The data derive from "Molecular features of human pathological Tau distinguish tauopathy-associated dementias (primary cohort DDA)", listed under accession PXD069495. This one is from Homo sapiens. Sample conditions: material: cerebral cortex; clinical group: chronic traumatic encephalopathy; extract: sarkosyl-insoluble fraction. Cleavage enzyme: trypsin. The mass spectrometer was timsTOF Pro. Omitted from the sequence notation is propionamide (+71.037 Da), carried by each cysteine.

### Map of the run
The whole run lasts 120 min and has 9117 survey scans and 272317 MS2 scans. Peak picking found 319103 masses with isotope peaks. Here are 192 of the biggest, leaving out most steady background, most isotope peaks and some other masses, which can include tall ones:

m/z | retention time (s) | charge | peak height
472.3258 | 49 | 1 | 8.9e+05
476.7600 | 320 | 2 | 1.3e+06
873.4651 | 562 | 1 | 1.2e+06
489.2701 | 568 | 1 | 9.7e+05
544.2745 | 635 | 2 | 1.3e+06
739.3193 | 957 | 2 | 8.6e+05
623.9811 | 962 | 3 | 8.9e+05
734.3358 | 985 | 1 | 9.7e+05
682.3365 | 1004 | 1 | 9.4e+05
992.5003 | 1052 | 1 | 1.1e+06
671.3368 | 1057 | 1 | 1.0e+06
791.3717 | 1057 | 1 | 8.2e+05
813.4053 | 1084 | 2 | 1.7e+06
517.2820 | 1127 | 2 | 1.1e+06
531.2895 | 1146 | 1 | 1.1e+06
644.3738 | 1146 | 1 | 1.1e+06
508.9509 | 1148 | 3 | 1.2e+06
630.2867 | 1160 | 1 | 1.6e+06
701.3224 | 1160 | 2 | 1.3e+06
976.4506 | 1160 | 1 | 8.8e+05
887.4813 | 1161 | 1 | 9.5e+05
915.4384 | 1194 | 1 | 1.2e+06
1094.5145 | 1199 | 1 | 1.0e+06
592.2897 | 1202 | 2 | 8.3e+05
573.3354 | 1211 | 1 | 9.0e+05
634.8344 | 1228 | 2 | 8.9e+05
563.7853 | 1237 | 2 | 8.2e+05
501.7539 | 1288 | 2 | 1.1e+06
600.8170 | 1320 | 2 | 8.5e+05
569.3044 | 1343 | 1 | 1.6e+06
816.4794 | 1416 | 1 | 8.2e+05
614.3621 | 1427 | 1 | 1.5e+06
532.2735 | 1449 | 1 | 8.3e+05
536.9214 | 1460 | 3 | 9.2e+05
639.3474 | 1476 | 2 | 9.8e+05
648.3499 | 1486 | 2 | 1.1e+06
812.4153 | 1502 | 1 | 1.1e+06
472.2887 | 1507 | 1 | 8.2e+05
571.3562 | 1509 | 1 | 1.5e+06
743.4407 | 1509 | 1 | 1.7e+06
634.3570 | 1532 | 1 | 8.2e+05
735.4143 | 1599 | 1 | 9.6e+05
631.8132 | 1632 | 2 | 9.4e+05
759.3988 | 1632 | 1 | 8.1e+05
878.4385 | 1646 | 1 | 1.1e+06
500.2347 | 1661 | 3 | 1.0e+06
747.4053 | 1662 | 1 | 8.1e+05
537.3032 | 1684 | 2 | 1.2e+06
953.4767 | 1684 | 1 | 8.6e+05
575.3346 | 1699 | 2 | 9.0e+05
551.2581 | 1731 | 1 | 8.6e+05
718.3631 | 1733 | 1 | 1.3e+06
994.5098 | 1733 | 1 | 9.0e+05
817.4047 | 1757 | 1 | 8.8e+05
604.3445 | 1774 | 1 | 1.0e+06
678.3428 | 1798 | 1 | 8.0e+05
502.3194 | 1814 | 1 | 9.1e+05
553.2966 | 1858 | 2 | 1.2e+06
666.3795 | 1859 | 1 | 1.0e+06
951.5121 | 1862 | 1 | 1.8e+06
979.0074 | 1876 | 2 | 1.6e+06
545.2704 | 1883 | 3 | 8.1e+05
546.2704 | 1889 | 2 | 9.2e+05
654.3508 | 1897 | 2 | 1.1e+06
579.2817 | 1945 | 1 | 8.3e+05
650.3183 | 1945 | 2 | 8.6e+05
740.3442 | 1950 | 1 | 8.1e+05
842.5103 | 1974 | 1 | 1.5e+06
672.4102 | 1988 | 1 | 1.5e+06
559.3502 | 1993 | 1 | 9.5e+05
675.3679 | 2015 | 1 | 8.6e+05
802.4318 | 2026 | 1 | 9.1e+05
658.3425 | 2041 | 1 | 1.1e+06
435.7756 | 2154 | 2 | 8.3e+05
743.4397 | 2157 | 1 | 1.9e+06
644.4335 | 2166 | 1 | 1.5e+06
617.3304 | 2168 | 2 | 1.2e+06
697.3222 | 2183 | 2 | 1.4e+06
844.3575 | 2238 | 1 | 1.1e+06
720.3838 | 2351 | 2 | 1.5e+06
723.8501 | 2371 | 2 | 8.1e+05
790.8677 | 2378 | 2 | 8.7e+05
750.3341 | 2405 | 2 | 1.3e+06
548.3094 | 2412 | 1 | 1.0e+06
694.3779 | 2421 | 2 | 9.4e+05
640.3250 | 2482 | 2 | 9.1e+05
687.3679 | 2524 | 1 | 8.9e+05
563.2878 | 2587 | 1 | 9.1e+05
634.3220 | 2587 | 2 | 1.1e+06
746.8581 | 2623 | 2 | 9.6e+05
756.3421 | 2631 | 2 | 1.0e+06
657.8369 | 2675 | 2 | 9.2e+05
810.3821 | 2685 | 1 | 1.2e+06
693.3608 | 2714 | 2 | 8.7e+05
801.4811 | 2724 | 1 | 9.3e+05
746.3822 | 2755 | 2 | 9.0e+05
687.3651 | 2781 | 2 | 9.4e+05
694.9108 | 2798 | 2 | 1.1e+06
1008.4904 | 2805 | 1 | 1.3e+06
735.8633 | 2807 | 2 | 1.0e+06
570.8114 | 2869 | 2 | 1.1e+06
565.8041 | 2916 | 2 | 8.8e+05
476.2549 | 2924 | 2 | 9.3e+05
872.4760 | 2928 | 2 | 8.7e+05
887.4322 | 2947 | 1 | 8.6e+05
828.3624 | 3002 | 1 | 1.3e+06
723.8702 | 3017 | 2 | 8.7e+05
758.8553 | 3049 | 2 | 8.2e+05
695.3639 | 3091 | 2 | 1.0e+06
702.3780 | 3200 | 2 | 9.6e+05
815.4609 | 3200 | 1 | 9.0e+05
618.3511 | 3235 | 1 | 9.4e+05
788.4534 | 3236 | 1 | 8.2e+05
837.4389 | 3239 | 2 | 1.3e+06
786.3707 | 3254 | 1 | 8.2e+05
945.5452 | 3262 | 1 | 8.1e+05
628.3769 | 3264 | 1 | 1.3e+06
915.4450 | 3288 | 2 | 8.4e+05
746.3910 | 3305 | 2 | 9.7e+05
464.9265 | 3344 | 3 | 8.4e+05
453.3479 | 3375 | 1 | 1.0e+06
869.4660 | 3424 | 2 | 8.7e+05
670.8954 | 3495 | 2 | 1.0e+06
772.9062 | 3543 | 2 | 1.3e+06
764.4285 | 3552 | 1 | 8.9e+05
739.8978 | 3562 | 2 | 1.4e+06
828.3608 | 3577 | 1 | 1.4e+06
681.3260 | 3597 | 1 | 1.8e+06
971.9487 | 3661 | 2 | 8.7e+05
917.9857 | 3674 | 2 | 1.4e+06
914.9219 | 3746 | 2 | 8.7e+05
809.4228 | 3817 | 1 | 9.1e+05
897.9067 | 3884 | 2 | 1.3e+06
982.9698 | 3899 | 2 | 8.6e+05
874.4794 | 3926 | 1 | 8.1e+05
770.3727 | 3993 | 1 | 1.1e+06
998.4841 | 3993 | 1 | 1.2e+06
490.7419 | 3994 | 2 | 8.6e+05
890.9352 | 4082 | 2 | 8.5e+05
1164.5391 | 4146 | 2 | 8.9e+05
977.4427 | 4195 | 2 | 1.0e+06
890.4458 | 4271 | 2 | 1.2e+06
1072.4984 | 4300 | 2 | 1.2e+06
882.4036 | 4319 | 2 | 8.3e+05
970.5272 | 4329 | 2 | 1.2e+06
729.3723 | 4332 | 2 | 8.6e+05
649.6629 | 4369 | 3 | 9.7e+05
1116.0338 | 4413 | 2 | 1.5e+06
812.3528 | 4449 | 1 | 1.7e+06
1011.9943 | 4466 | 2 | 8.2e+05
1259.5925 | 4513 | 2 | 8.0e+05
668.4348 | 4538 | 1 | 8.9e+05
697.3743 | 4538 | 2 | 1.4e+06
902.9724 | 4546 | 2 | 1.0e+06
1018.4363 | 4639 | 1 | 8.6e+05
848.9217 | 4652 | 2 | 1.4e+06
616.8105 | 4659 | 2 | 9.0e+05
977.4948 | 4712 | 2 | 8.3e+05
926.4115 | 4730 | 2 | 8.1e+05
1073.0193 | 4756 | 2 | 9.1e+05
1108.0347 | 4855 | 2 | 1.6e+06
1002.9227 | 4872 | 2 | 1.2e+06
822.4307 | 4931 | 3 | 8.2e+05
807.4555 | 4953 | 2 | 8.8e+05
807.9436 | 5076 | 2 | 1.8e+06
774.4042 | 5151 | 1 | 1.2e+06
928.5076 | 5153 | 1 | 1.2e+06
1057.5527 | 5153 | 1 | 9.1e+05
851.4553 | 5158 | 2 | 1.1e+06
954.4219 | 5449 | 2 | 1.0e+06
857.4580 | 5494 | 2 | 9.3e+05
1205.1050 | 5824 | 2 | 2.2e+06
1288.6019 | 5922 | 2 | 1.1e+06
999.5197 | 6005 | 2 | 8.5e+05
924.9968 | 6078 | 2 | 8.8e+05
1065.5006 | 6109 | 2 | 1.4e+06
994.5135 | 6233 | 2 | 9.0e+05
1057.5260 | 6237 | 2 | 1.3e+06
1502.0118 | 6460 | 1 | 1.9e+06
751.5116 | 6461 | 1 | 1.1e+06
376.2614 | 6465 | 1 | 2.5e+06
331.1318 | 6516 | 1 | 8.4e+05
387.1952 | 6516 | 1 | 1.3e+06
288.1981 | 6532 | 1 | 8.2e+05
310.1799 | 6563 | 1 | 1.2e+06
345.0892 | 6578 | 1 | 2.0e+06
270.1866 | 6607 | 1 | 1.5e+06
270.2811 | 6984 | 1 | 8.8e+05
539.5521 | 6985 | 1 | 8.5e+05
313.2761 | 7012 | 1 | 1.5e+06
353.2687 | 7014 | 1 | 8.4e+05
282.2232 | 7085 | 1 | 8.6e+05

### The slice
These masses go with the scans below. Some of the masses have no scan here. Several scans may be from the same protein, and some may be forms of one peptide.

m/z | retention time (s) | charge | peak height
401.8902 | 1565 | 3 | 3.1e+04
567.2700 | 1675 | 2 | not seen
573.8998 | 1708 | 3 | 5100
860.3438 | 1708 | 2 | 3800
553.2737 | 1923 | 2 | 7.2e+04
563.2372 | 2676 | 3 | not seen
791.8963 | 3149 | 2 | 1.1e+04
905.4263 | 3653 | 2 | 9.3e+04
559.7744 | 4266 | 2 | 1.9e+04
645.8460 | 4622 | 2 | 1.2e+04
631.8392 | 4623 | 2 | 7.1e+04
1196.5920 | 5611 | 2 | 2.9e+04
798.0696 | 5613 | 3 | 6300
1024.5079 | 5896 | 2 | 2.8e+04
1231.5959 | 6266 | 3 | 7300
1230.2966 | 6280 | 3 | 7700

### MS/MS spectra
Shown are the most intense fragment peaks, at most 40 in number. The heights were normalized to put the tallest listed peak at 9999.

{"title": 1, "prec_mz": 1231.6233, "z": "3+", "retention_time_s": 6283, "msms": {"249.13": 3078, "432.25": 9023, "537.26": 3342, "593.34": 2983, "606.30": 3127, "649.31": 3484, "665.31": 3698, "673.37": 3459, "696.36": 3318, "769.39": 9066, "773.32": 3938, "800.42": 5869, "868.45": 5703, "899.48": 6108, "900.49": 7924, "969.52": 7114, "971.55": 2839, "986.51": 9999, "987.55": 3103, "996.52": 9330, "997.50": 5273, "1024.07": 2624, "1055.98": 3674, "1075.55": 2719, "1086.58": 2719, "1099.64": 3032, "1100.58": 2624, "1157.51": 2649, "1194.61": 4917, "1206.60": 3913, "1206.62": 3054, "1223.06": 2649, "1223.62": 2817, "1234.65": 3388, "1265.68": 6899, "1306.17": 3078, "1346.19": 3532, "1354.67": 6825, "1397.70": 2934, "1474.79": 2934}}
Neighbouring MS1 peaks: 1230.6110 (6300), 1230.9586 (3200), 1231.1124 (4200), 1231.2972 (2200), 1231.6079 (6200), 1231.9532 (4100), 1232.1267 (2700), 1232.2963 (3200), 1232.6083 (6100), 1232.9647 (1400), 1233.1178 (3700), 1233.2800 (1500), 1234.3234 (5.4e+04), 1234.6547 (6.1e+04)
Ion assignments: 432.25 y4, 769.39 y6 +FW(kyn), 868.45 y7 +V, 996.52 y8 +Q, 1265.68 y11 +GIV, 1397.70 y27(2+), 800.42 b9, 899.48 b10 +V, 986.51 b11 +S
Peptide: EGSVSIVGAVSPPGGDFSDPVTSATLGIVQVFW(kyn)GLDK (confidence 35%)
From: V-type proton ATPase catalytic subunit A (ATP6V1A, P38606), if the peptide is right

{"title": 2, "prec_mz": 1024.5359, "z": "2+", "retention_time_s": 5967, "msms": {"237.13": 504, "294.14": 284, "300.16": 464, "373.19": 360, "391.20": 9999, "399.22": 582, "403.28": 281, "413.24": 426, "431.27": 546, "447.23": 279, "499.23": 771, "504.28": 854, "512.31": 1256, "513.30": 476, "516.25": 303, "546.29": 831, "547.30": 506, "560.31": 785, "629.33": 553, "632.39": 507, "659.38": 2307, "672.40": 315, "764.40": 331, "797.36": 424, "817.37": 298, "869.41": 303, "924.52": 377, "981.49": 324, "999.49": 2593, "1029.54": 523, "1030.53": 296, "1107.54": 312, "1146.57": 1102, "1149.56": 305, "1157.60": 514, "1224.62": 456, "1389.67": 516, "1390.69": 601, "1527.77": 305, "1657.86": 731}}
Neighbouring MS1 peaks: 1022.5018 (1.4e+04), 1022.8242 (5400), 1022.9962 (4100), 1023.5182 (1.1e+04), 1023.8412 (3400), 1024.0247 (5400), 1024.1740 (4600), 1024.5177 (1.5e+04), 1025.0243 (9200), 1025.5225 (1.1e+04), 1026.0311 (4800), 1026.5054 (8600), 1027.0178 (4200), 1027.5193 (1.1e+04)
Ion assignments: 237.13 y2 +AF, 294.14 y3 +G, 391.20 y4 +P, 504.28 y5 +I, 1389.67 y14, 399.22 b4, 512.31 b5 +L, 659.38 b6 +F, 1029.54 b9 +PCV, 1157.60 b10 +Q, 1657.86 b16, 373.19 y4-18, 1527.77 b15-17, 300.16 int(LDA), 413.24 int(LDAL)
Peptide: VLDALFPCVQGGTTAIPGAF (confidence 90%)
From: V-type proton ATPase catalytic subunit A (ATP6V1A, P38606)

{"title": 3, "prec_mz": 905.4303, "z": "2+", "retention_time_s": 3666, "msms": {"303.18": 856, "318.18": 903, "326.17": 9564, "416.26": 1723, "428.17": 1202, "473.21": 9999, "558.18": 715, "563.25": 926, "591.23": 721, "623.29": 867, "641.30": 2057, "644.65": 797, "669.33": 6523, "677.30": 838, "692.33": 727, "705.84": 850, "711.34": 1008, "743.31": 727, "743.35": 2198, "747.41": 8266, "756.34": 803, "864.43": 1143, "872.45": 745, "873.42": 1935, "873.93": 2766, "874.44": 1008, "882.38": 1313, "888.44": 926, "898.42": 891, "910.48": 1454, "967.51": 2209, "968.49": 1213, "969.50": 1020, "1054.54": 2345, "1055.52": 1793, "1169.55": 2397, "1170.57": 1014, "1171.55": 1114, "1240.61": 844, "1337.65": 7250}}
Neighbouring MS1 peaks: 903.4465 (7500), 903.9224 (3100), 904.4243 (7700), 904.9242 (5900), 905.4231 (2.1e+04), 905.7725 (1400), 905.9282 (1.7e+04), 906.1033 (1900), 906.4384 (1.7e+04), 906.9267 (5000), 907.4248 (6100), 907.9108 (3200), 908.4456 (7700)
Ion assignments: 303.18 y3 +GAR, 416.26 y4 +L, 747.41 y7 +PAY, 910.48 y8 +Y, 967.51 y9 +G, 1054.54 y10 +S, 1169.55 y11 +D, 1240.61 y12 +A, 1337.65 y13 +P, 669.33 y13(2+), 473.21 b4, 641.30 b6 +PA, 756.34 b7 +D, 623.29 b6-18, 882.38 b9-18
Peptide: (fo)-LAEMPADSGYPAYLGAR (confidence 80%)
From: V-type proton ATPase catalytic subunit A (ATP6V1A, P38606), if the peptide is right

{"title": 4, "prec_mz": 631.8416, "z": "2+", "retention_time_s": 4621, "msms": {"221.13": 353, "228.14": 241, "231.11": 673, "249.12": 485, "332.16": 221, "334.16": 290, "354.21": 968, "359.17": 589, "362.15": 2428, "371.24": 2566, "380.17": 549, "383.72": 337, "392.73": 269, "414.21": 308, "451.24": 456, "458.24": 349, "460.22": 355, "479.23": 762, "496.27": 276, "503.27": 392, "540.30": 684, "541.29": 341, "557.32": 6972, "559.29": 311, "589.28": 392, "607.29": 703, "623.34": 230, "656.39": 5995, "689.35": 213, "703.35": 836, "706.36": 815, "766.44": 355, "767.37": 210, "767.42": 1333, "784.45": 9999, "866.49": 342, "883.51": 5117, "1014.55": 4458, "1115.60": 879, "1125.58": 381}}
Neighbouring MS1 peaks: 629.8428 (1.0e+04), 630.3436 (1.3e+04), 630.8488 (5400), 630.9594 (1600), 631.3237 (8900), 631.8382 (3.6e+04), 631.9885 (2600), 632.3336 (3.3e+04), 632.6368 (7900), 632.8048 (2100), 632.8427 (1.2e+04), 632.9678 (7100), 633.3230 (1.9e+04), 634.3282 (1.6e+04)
Ion assignments: 371.24 y3 +PVR, 557.32 y4 +W, 656.39 y5 +V, 784.45 y6 +Q, 392.73 y6(2+), 883.51 y7 +V, 1014.55 y8 +M, 1115.60 y9 +T, 249.12 b2 +FT, 380.17 b3 +M, 479.23 b4 +V, 607.29 b5 +Q, 706.36 b6 +V, 354.21 y3-17, 540.30 y4-17, 767.42 y6-17, 866.49 y7-17, 231.11 b2-18, 362.15 b3-18, 589.28 b5-18, 221.13 a2, 451.24 a4, 228.14 int(VQ), 332.16 int(TMV), 359.17 int(MVQ), 414.21 int(QVW), 458.24 int(MVQV), 460.22 int(TMVQ)
Peptide: FTMVQVWPVR (confidence 99%)
From: V-type proton ATPase catalytic subunit A (ATP6V1A, P38606)

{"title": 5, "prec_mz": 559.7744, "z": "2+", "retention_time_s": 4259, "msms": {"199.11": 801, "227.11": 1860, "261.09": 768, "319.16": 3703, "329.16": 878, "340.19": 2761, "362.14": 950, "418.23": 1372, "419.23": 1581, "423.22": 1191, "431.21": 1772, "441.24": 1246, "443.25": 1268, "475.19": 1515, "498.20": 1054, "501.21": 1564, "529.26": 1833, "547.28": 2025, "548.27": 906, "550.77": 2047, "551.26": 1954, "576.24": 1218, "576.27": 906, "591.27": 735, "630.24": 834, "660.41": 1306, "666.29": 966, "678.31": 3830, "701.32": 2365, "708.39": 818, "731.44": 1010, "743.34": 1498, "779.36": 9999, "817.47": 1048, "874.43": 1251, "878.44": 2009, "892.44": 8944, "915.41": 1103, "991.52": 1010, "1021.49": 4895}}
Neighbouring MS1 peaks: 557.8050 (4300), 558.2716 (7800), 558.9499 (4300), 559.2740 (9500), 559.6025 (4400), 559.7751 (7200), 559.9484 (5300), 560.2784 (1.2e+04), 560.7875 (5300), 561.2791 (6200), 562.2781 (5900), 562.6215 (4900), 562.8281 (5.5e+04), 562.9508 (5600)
Ion assignments: 319.16 y3 +DGK, 418.23 y4 +V, 547.28 y5 +E, 678.31 y6 +M, 779.36 y7 +T, 892.44 y8 +L, 1021.49 y9 +E, 227.11 b2 +PE, 340.19 b3 +L, 441.24 b4 +T, 701.32 b6 +ME, 915.41 b8 +VD, 529.26 y5-18, 874.43 y8-18, 423.22 b4-18, 199.11 a2, 550.77 precursor-18(2+), 551.26 precursor-17(2+), 261.09 int(ME), 362.14 int(TME), 475.19 int(MEVD)
Peptide: PELTMEVDGK (confidence 99%)
From: V-type proton ATPase catalytic subunit A (ATP6V1A, P38606)

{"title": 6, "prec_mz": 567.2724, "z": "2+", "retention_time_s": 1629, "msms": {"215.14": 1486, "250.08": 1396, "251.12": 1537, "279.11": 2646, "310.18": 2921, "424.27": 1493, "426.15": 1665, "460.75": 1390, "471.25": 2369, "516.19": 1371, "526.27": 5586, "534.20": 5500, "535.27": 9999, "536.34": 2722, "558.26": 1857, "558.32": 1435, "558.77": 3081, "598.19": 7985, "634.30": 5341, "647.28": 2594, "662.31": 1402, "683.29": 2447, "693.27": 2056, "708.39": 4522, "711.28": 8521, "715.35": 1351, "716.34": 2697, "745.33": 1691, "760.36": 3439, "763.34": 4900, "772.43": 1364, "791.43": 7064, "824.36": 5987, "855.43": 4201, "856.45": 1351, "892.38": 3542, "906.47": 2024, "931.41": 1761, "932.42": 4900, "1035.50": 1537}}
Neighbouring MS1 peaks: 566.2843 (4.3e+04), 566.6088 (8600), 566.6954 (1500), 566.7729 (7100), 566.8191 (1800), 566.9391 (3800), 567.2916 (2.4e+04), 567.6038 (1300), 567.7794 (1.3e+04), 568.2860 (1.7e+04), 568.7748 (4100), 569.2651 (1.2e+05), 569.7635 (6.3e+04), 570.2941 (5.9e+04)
Ion assignments: no assignments
Peptide: no confident match

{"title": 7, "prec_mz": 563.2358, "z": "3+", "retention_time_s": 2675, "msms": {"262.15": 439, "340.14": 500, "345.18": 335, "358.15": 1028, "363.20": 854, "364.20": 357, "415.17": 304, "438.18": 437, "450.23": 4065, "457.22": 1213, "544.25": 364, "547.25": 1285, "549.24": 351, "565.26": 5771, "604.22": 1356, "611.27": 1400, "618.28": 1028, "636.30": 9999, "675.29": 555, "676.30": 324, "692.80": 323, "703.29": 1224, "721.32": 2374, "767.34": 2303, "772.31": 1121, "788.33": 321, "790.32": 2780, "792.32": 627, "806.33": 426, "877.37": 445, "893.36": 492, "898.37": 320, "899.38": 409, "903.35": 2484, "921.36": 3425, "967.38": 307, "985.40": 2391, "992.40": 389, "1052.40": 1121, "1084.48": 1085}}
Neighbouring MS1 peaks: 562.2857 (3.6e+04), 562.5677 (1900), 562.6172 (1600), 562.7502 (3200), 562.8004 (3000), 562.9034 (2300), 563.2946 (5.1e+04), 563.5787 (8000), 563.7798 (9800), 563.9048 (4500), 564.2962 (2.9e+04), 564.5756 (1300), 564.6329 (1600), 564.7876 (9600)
Ion assignments: 262.15 y2 +SR, 363.20 y3 +T, 450.23 y4 +S, 565.26 y5 +D, 636.30 y6 +A, 767.34 y7 +M, 898.37 y8 +M, 985.40 y9 +S, 1084.48 y10 +V, 611.27 y11(2+) +H, 692.80 y12(2+) +Y, 721.32 y13(2+) +G, 604.22 b5, 703.29 b6 +V, 790.32 b7 +S, 921.36 b8 +M, 1052.40 b9 +M, 345.18 y3-18, 547.25 y5-18, 618.28 y6-18, 967.38 y9-18, 772.31 b7-18, 903.35 b8-18, 358.15 int(GYH), 457.22 int(GYHV)
Peptide: DMGYHVSMMADSTSR (confidence 99%)
From: V-type proton ATPase catalytic subunit A (ATP6V1A, P38606)

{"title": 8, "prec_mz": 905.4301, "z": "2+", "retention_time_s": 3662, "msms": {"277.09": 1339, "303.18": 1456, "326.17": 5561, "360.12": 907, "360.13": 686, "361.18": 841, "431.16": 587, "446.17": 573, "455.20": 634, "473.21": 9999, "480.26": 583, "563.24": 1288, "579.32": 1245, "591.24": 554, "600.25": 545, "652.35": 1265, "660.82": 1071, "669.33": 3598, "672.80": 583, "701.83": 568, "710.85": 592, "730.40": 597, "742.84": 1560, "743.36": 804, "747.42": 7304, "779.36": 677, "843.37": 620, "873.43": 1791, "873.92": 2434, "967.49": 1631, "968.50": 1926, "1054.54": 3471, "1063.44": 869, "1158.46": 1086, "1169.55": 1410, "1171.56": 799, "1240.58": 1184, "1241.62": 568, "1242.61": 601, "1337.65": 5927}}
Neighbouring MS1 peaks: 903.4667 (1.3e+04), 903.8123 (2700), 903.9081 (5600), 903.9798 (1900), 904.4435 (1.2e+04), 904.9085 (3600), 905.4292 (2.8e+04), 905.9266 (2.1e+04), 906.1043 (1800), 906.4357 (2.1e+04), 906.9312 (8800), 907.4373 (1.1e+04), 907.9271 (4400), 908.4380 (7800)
Ion assignments: 303.18 y3 +GAR, 579.32 y5 +YL, 747.42 y7 +PA, 967.49 y9 +GY, 1054.54 y10 +S, 1169.55 y11 +D, 1240.58 y12 +A, 1337.65 y13 +P, 669.33 y13(2+), 473.21 b4, 843.37 b8, 1063.44 b10 +GY, 730.40 y7-17, 660.82 y13-17(2+), 455.20 b4-18, 591.24 int(PADSGY), 968.50 y9 13C
Peptide: (fo)-LAEMPADSGYPAYLGAR (confidence 75%)
From: V-type proton ATPase catalytic subunit A (ATP6V1A, P38606), if the peptide is right

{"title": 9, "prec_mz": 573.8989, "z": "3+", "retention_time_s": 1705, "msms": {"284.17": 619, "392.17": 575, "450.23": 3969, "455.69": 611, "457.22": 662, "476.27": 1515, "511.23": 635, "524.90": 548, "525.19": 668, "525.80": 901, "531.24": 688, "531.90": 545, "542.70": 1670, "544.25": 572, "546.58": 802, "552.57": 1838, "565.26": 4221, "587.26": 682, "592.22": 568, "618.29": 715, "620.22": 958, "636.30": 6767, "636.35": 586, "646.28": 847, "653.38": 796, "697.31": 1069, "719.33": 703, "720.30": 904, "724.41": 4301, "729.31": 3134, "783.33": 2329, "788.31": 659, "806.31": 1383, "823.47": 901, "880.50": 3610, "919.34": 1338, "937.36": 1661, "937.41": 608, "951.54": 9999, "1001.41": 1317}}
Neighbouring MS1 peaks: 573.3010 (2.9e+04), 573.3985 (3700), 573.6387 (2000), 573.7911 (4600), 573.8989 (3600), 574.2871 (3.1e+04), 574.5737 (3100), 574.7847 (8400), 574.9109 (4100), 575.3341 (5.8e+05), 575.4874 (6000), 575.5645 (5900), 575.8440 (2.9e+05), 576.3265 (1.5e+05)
Against scan 7, this peptide measures about 31.99 Da heavier. The peaks in common include that scan's y4, y5 and y6.
Ion assignments: 450.23 y4, 565.26 y5 +D, 636.30 y6 +A, 783.33 y7 +M(ox), 392.17 y7(2+), 1001.41 y9 +SM, 729.31 y13(2+), 620.22 b5, 806.31 b7 +VS, 937.36 b8 +M, 542.70 b9(2+) +M(ox), 618.29 y6-18, 937.41 y9-64, 697.31 y13-64(2+), 788.31 b7-18, 919.34 b8-18, 592.22 a5, 552.57 precursor-64(3+), 457.22 int(GYHV)
Peptide: DM(ox)GYHVSMM(ox)ADSTSR (confidence 99%)
From: V-type proton ATPase catalytic subunit A (ATP6V1A, P38606)

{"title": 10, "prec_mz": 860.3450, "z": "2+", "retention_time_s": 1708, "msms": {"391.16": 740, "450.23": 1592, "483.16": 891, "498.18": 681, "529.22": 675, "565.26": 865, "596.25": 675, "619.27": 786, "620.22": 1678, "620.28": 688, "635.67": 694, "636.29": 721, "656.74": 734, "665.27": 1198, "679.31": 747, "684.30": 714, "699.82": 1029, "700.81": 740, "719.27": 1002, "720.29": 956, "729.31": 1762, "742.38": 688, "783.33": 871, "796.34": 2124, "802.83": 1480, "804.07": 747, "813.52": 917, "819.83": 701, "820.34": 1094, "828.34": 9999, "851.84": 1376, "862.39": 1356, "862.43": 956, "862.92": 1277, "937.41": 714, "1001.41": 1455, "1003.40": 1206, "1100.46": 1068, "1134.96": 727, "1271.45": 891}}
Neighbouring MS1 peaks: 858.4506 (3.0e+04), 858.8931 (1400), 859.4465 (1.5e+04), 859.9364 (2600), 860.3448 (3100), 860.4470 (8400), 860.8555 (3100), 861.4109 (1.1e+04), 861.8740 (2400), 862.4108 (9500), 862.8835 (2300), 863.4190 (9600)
The same neutral mass as scan 9, in a different charge state and at about the same time. The peaks in common include that scan's b5, y4, y5, y7, y9 and y13(2+).
Ion assignments: 450.23 y4, 565.26 y5 +D, 783.33 y7 +M(ox)A, 1001.41 y9 +SM, 619.27 y11(2+) +HV, 700.81 y12(2+) +Y, 729.31 y13(2+) +G, 802.83 y14(2+) +M(ox), 483.16 b4, 620.22 b5 +H, 719.27 b6 +V, 937.41 y9-64, 828.34 precursor-64(2+), 851.84 precursor-17(2+)
Peptide: DM(ox)GYHVSMM(ox)ADSTSR (confidence 90%); or DM(ox)GYHVSM(ox)MADSTSR (confidence 5%)
From: V-type proton ATPase catalytic subunit A (ATP6V1A, P38606)

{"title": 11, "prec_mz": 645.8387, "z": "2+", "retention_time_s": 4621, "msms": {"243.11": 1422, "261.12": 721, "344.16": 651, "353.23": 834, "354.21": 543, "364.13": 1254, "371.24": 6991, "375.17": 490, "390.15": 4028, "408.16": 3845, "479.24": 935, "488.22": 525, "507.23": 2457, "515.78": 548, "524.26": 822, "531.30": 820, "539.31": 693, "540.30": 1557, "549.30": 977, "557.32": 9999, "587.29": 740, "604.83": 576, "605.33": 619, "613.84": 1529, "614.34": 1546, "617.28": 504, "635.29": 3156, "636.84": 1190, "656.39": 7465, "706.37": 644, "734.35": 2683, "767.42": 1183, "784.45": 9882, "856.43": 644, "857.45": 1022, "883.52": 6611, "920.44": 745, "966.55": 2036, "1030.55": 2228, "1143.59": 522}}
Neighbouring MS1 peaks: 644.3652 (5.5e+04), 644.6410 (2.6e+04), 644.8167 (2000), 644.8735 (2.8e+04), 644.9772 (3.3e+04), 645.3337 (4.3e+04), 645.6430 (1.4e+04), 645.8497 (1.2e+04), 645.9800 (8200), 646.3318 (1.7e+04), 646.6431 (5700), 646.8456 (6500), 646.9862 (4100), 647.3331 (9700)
Against scan 4, the neutral mass is about 27.99 Da heavier. Recurring here: that scan's y3, y4, y5, y6 and y7. Shifted by that mass: that scan's b3 to 408.16, b4 to 507.23, b5 to 635.29, b6 to 734.35.
Ion assignments: 371.24 y3 +PVR, 557.32 y4 +W, 656.39 y5 +V, 784.45 y6 +Q, 883.52 y7 +V, 408.16 b3 +(fo)-FTM, 507.23 b4 +V, 635.29 b5 +Q, 734.35 b6 +V, 920.44 b7 +W, 353.23 y3-18, 354.21 y3-17, 539.31 y4-18, 540.30 y4-17, 767.42 y6-17, 549.30 y9-18(2+), 390.15 b3-18, 617.28 b5-18, 706.37 a6, 636.84 precursor-18(2+)
Peptide: (fo)-FTMVQVWPVR (confidence 65%); or FT(fo)MVQVWPVR (confidence 25%)
From: V-type proton ATPase catalytic subunit A (ATP6V1A, P38606)

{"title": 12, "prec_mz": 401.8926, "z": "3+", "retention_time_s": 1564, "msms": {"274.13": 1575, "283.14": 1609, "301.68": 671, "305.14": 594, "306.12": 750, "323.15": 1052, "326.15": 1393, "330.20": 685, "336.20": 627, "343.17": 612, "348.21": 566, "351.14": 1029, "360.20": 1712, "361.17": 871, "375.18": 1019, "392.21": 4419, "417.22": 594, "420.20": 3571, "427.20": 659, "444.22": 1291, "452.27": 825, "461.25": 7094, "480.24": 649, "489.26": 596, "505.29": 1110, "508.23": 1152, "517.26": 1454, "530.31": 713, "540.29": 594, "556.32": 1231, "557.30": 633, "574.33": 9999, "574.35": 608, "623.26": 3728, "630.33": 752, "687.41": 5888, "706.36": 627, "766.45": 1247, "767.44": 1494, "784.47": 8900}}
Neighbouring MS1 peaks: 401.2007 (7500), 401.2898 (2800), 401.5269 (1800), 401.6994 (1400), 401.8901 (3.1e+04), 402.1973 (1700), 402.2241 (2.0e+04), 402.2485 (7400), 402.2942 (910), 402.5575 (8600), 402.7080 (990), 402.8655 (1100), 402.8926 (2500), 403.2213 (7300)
Ion assignments: 360.20 y3 +GQR, 461.25 y4 +T, 574.33 y5 +L, 687.41 y6 +L, 784.47 y7 +P, 283.14 b3 +PAN, 420.20 b4 +H, 517.26 b5 +P, 630.33 b6 +L, 343.17 y3-17, 444.22 y4-17, 556.32 y5-18, 557.30 y5-17, 766.45 y7-18, 767.44 y7-17, 452.27 y8-18(2+), 392.21 a4, 489.26 a5, 323.15 int(ANH), 348.21 int(HPL)
Peptide: PANHPLLTGQR (confidence 99%)
From: V-type proton ATPase catalytic subunit A (ATP6V1A, P38606)

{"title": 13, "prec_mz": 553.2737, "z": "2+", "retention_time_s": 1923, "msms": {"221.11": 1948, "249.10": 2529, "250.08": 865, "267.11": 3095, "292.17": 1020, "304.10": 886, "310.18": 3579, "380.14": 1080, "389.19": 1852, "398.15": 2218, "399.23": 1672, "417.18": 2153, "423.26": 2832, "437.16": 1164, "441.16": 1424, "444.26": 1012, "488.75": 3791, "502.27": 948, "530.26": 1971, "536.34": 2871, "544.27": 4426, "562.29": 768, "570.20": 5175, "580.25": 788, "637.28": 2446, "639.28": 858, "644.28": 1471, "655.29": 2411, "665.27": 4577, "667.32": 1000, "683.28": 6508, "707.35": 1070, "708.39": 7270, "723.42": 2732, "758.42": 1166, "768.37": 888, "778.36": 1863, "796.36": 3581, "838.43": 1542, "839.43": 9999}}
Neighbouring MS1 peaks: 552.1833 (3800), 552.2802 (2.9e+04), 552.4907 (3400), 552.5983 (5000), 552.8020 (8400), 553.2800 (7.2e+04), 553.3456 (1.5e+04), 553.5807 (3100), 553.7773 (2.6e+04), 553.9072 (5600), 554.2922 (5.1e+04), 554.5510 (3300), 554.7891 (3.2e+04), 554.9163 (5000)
Ion assignments: 310.18 y2 +YK, 423.26 y3 +L, 536.34 y4 +I, 708.39 y6 +GD, 839.43 y7 +M, 488.75 y8(2+) +H, 267.11 b2 +EH, 398.15 b3 +M, 570.20 b5 +GD, 683.28 b6 +I, 796.36 b7 +L, 292.17 y2-18, 249.10 b2-18, 380.14 b3-18, 437.16 b4-18, 665.27 b6-18, 778.36 b7-18, 655.29 a6, 768.37 a7, 544.27 precursor-18(2+), 304.10 int(MGD), 399.23 int(GDIL), 417.18 int(MGDI), 441.16 int(HMGD)
Peptide: EHMGDILYK (confidence 99%)
From: V-type proton ATPase catalytic subunit A (ATP6V1A, P38606)

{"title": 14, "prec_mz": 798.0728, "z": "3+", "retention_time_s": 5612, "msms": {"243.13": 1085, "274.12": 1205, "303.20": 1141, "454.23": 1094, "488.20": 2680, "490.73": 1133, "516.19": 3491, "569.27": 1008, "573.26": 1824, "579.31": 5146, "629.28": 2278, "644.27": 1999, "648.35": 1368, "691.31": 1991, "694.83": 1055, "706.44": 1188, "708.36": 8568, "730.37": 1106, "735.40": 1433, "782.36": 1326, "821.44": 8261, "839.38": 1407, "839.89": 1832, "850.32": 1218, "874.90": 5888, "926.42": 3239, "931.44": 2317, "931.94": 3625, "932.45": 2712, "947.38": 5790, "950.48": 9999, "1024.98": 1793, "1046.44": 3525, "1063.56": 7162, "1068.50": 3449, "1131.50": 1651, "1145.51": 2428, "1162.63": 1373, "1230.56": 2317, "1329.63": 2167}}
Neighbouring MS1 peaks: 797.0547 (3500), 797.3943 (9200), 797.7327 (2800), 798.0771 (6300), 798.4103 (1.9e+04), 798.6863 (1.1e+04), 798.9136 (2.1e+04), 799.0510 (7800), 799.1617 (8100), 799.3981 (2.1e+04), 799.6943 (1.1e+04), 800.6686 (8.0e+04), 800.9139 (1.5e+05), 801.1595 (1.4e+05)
Ion assignments: 303.20 y3 +GVK, 579.31 y5 +FE, 708.36 y6 +E, 821.44 y7 +L, 950.48 y8 +E, 1063.56 y9 +L, 1162.63 y10 +V, 1131.50 b11, 1230.56 b12 +V, 1329.63 b13 +V, 243.13 int(LE), 644.27 int(PPGNYD)
Peptide: IAPPGNYDTSDVVLELEFEGVK (confidence 90%)
From: V-type proton ATPase catalytic subunit A (ATP6V1A, P38606)

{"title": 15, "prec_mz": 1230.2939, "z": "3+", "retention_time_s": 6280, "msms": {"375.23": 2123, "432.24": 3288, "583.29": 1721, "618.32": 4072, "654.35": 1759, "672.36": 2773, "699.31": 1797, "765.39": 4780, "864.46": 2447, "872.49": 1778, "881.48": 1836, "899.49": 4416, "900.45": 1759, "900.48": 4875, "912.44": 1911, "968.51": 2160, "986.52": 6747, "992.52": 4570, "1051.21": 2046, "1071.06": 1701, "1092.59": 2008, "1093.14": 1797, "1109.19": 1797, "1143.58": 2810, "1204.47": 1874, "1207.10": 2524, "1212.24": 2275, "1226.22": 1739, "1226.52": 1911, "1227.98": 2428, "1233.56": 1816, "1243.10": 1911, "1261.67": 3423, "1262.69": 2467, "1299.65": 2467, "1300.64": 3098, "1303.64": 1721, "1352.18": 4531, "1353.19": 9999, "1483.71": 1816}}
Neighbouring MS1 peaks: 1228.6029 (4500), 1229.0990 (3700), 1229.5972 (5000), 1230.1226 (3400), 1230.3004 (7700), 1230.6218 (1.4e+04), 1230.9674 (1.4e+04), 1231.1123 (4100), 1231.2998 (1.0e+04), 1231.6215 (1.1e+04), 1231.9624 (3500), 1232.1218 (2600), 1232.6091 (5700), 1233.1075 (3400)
Ion assignments: 375.23 y3 +LDK, 432.24 y4 +G, 618.32 y5 +W, 765.39 y6 +F, 864.46 y7 +V, 992.52 y8 +Q, 1261.67 y11 +GIV, 1303.64 y25(2+), 1352.18 y26(2+) +P, 672.36 b7, 899.49 b10 +GAV, 986.52 b11 +S, 654.35 b7-18, 881.48 b10-18, 968.51 b11-18, 900.48 b10 13C
Peptide: EGSVSIVGAVSPPGGDFSDPVTSATLGIVQVFWGLDK (confidence 90%)
From: V-type proton ATPase catalytic subunit A (ATP6V1A, P38606)

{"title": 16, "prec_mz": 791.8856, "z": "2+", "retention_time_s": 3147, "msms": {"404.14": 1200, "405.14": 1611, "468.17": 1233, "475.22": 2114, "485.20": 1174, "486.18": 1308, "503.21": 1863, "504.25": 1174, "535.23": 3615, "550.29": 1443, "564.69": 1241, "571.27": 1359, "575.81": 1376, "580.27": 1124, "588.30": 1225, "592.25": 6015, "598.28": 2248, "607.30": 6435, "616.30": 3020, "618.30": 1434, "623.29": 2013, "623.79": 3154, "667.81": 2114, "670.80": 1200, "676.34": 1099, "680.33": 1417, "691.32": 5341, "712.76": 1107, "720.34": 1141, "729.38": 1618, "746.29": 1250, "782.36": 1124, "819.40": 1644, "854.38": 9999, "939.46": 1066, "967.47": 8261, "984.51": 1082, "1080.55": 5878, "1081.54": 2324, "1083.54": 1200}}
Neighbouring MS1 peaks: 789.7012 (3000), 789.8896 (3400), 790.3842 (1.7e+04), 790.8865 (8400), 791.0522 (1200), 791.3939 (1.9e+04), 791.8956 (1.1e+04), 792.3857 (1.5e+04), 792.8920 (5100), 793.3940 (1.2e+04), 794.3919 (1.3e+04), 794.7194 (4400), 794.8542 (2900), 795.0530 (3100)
Ion assignments: 535.23 y4, 592.25 y5 +G, 691.32 y6 +V, 854.38 y7 +Y, 967.47 y8 +I, 1080.55 y9 +I, 404.14 b4, 503.21 b5 +V, 616.30 b6 +I, 729.38 b7 +I, 485.20 b5-18, 486.18 b5-17, 598.28 b6-18, 475.22 a5, 588.30 a6
Peptide: SNSDVIIYVGCGER (confidence 99%)
From: V-type proton ATPase catalytic subunit A (ATP6V1A, P38606)

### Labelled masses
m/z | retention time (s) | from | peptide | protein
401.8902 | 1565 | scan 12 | PANHPLLTGQR | ATP6V1A
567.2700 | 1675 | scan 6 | unknown | -
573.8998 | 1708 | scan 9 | DM(ox)GYHVSMM(ox)ADSTSR | ATP6V1A
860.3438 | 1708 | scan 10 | DM(ox)GYHVSMM(ox)ADSTSR (site uncertain) | ATP6V1A
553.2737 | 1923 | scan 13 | EHMGDILYK | ATP6V1A
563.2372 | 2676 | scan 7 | DMGYHVSMMADSTSR | ATP6V1A
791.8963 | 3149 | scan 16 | SNSDVIIYVGCGER | ATP6V1A
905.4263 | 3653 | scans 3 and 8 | (fo)-LAEMPADSGYPAYLGAR (uncertain) | ATP6V1A, if the peptide is right
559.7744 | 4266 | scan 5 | PELTMEVDGK | ATP6V1A
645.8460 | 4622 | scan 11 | (fo)-FTMVQVWPVR (site uncertain) | ATP6V1A
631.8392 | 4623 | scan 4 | FTMVQVWPVR | ATP6V1A
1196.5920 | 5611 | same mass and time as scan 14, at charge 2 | IAPPGNYDTSDVVLELEFEGVK | ATP6V1A
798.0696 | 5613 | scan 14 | IAPPGNYDTSDVVLELEFEGVK | ATP6V1A
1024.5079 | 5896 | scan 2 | VLDALFPCVQGGTTAIPGAF | ATP6V1A
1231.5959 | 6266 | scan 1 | EGSVSIVGAVSPPGGDFSDPVTSATLGIVQVFW(kyn)GLDK (only a guess) | ATP6V1A, if the peptide is right
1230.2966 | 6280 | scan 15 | EGSVSIVGAVSPPGGDFSDPVTSATLGIVQVFWGLDK | ATP6V1A

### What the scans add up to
- Scans 2, 4, 5, 7, 9, 10, 11, 12, 13, 14, 15 and 16: 9 peptides of V-type proton ATPase catalytic subunit A (ATP6V1A, P38606). These scans cover residues 179-200, 203-212, 222-252, 267-280, 292-301, 339-353, 401-437 and 572-580 of its 617 residues. Scans 1, 3 and 8 may belong here too.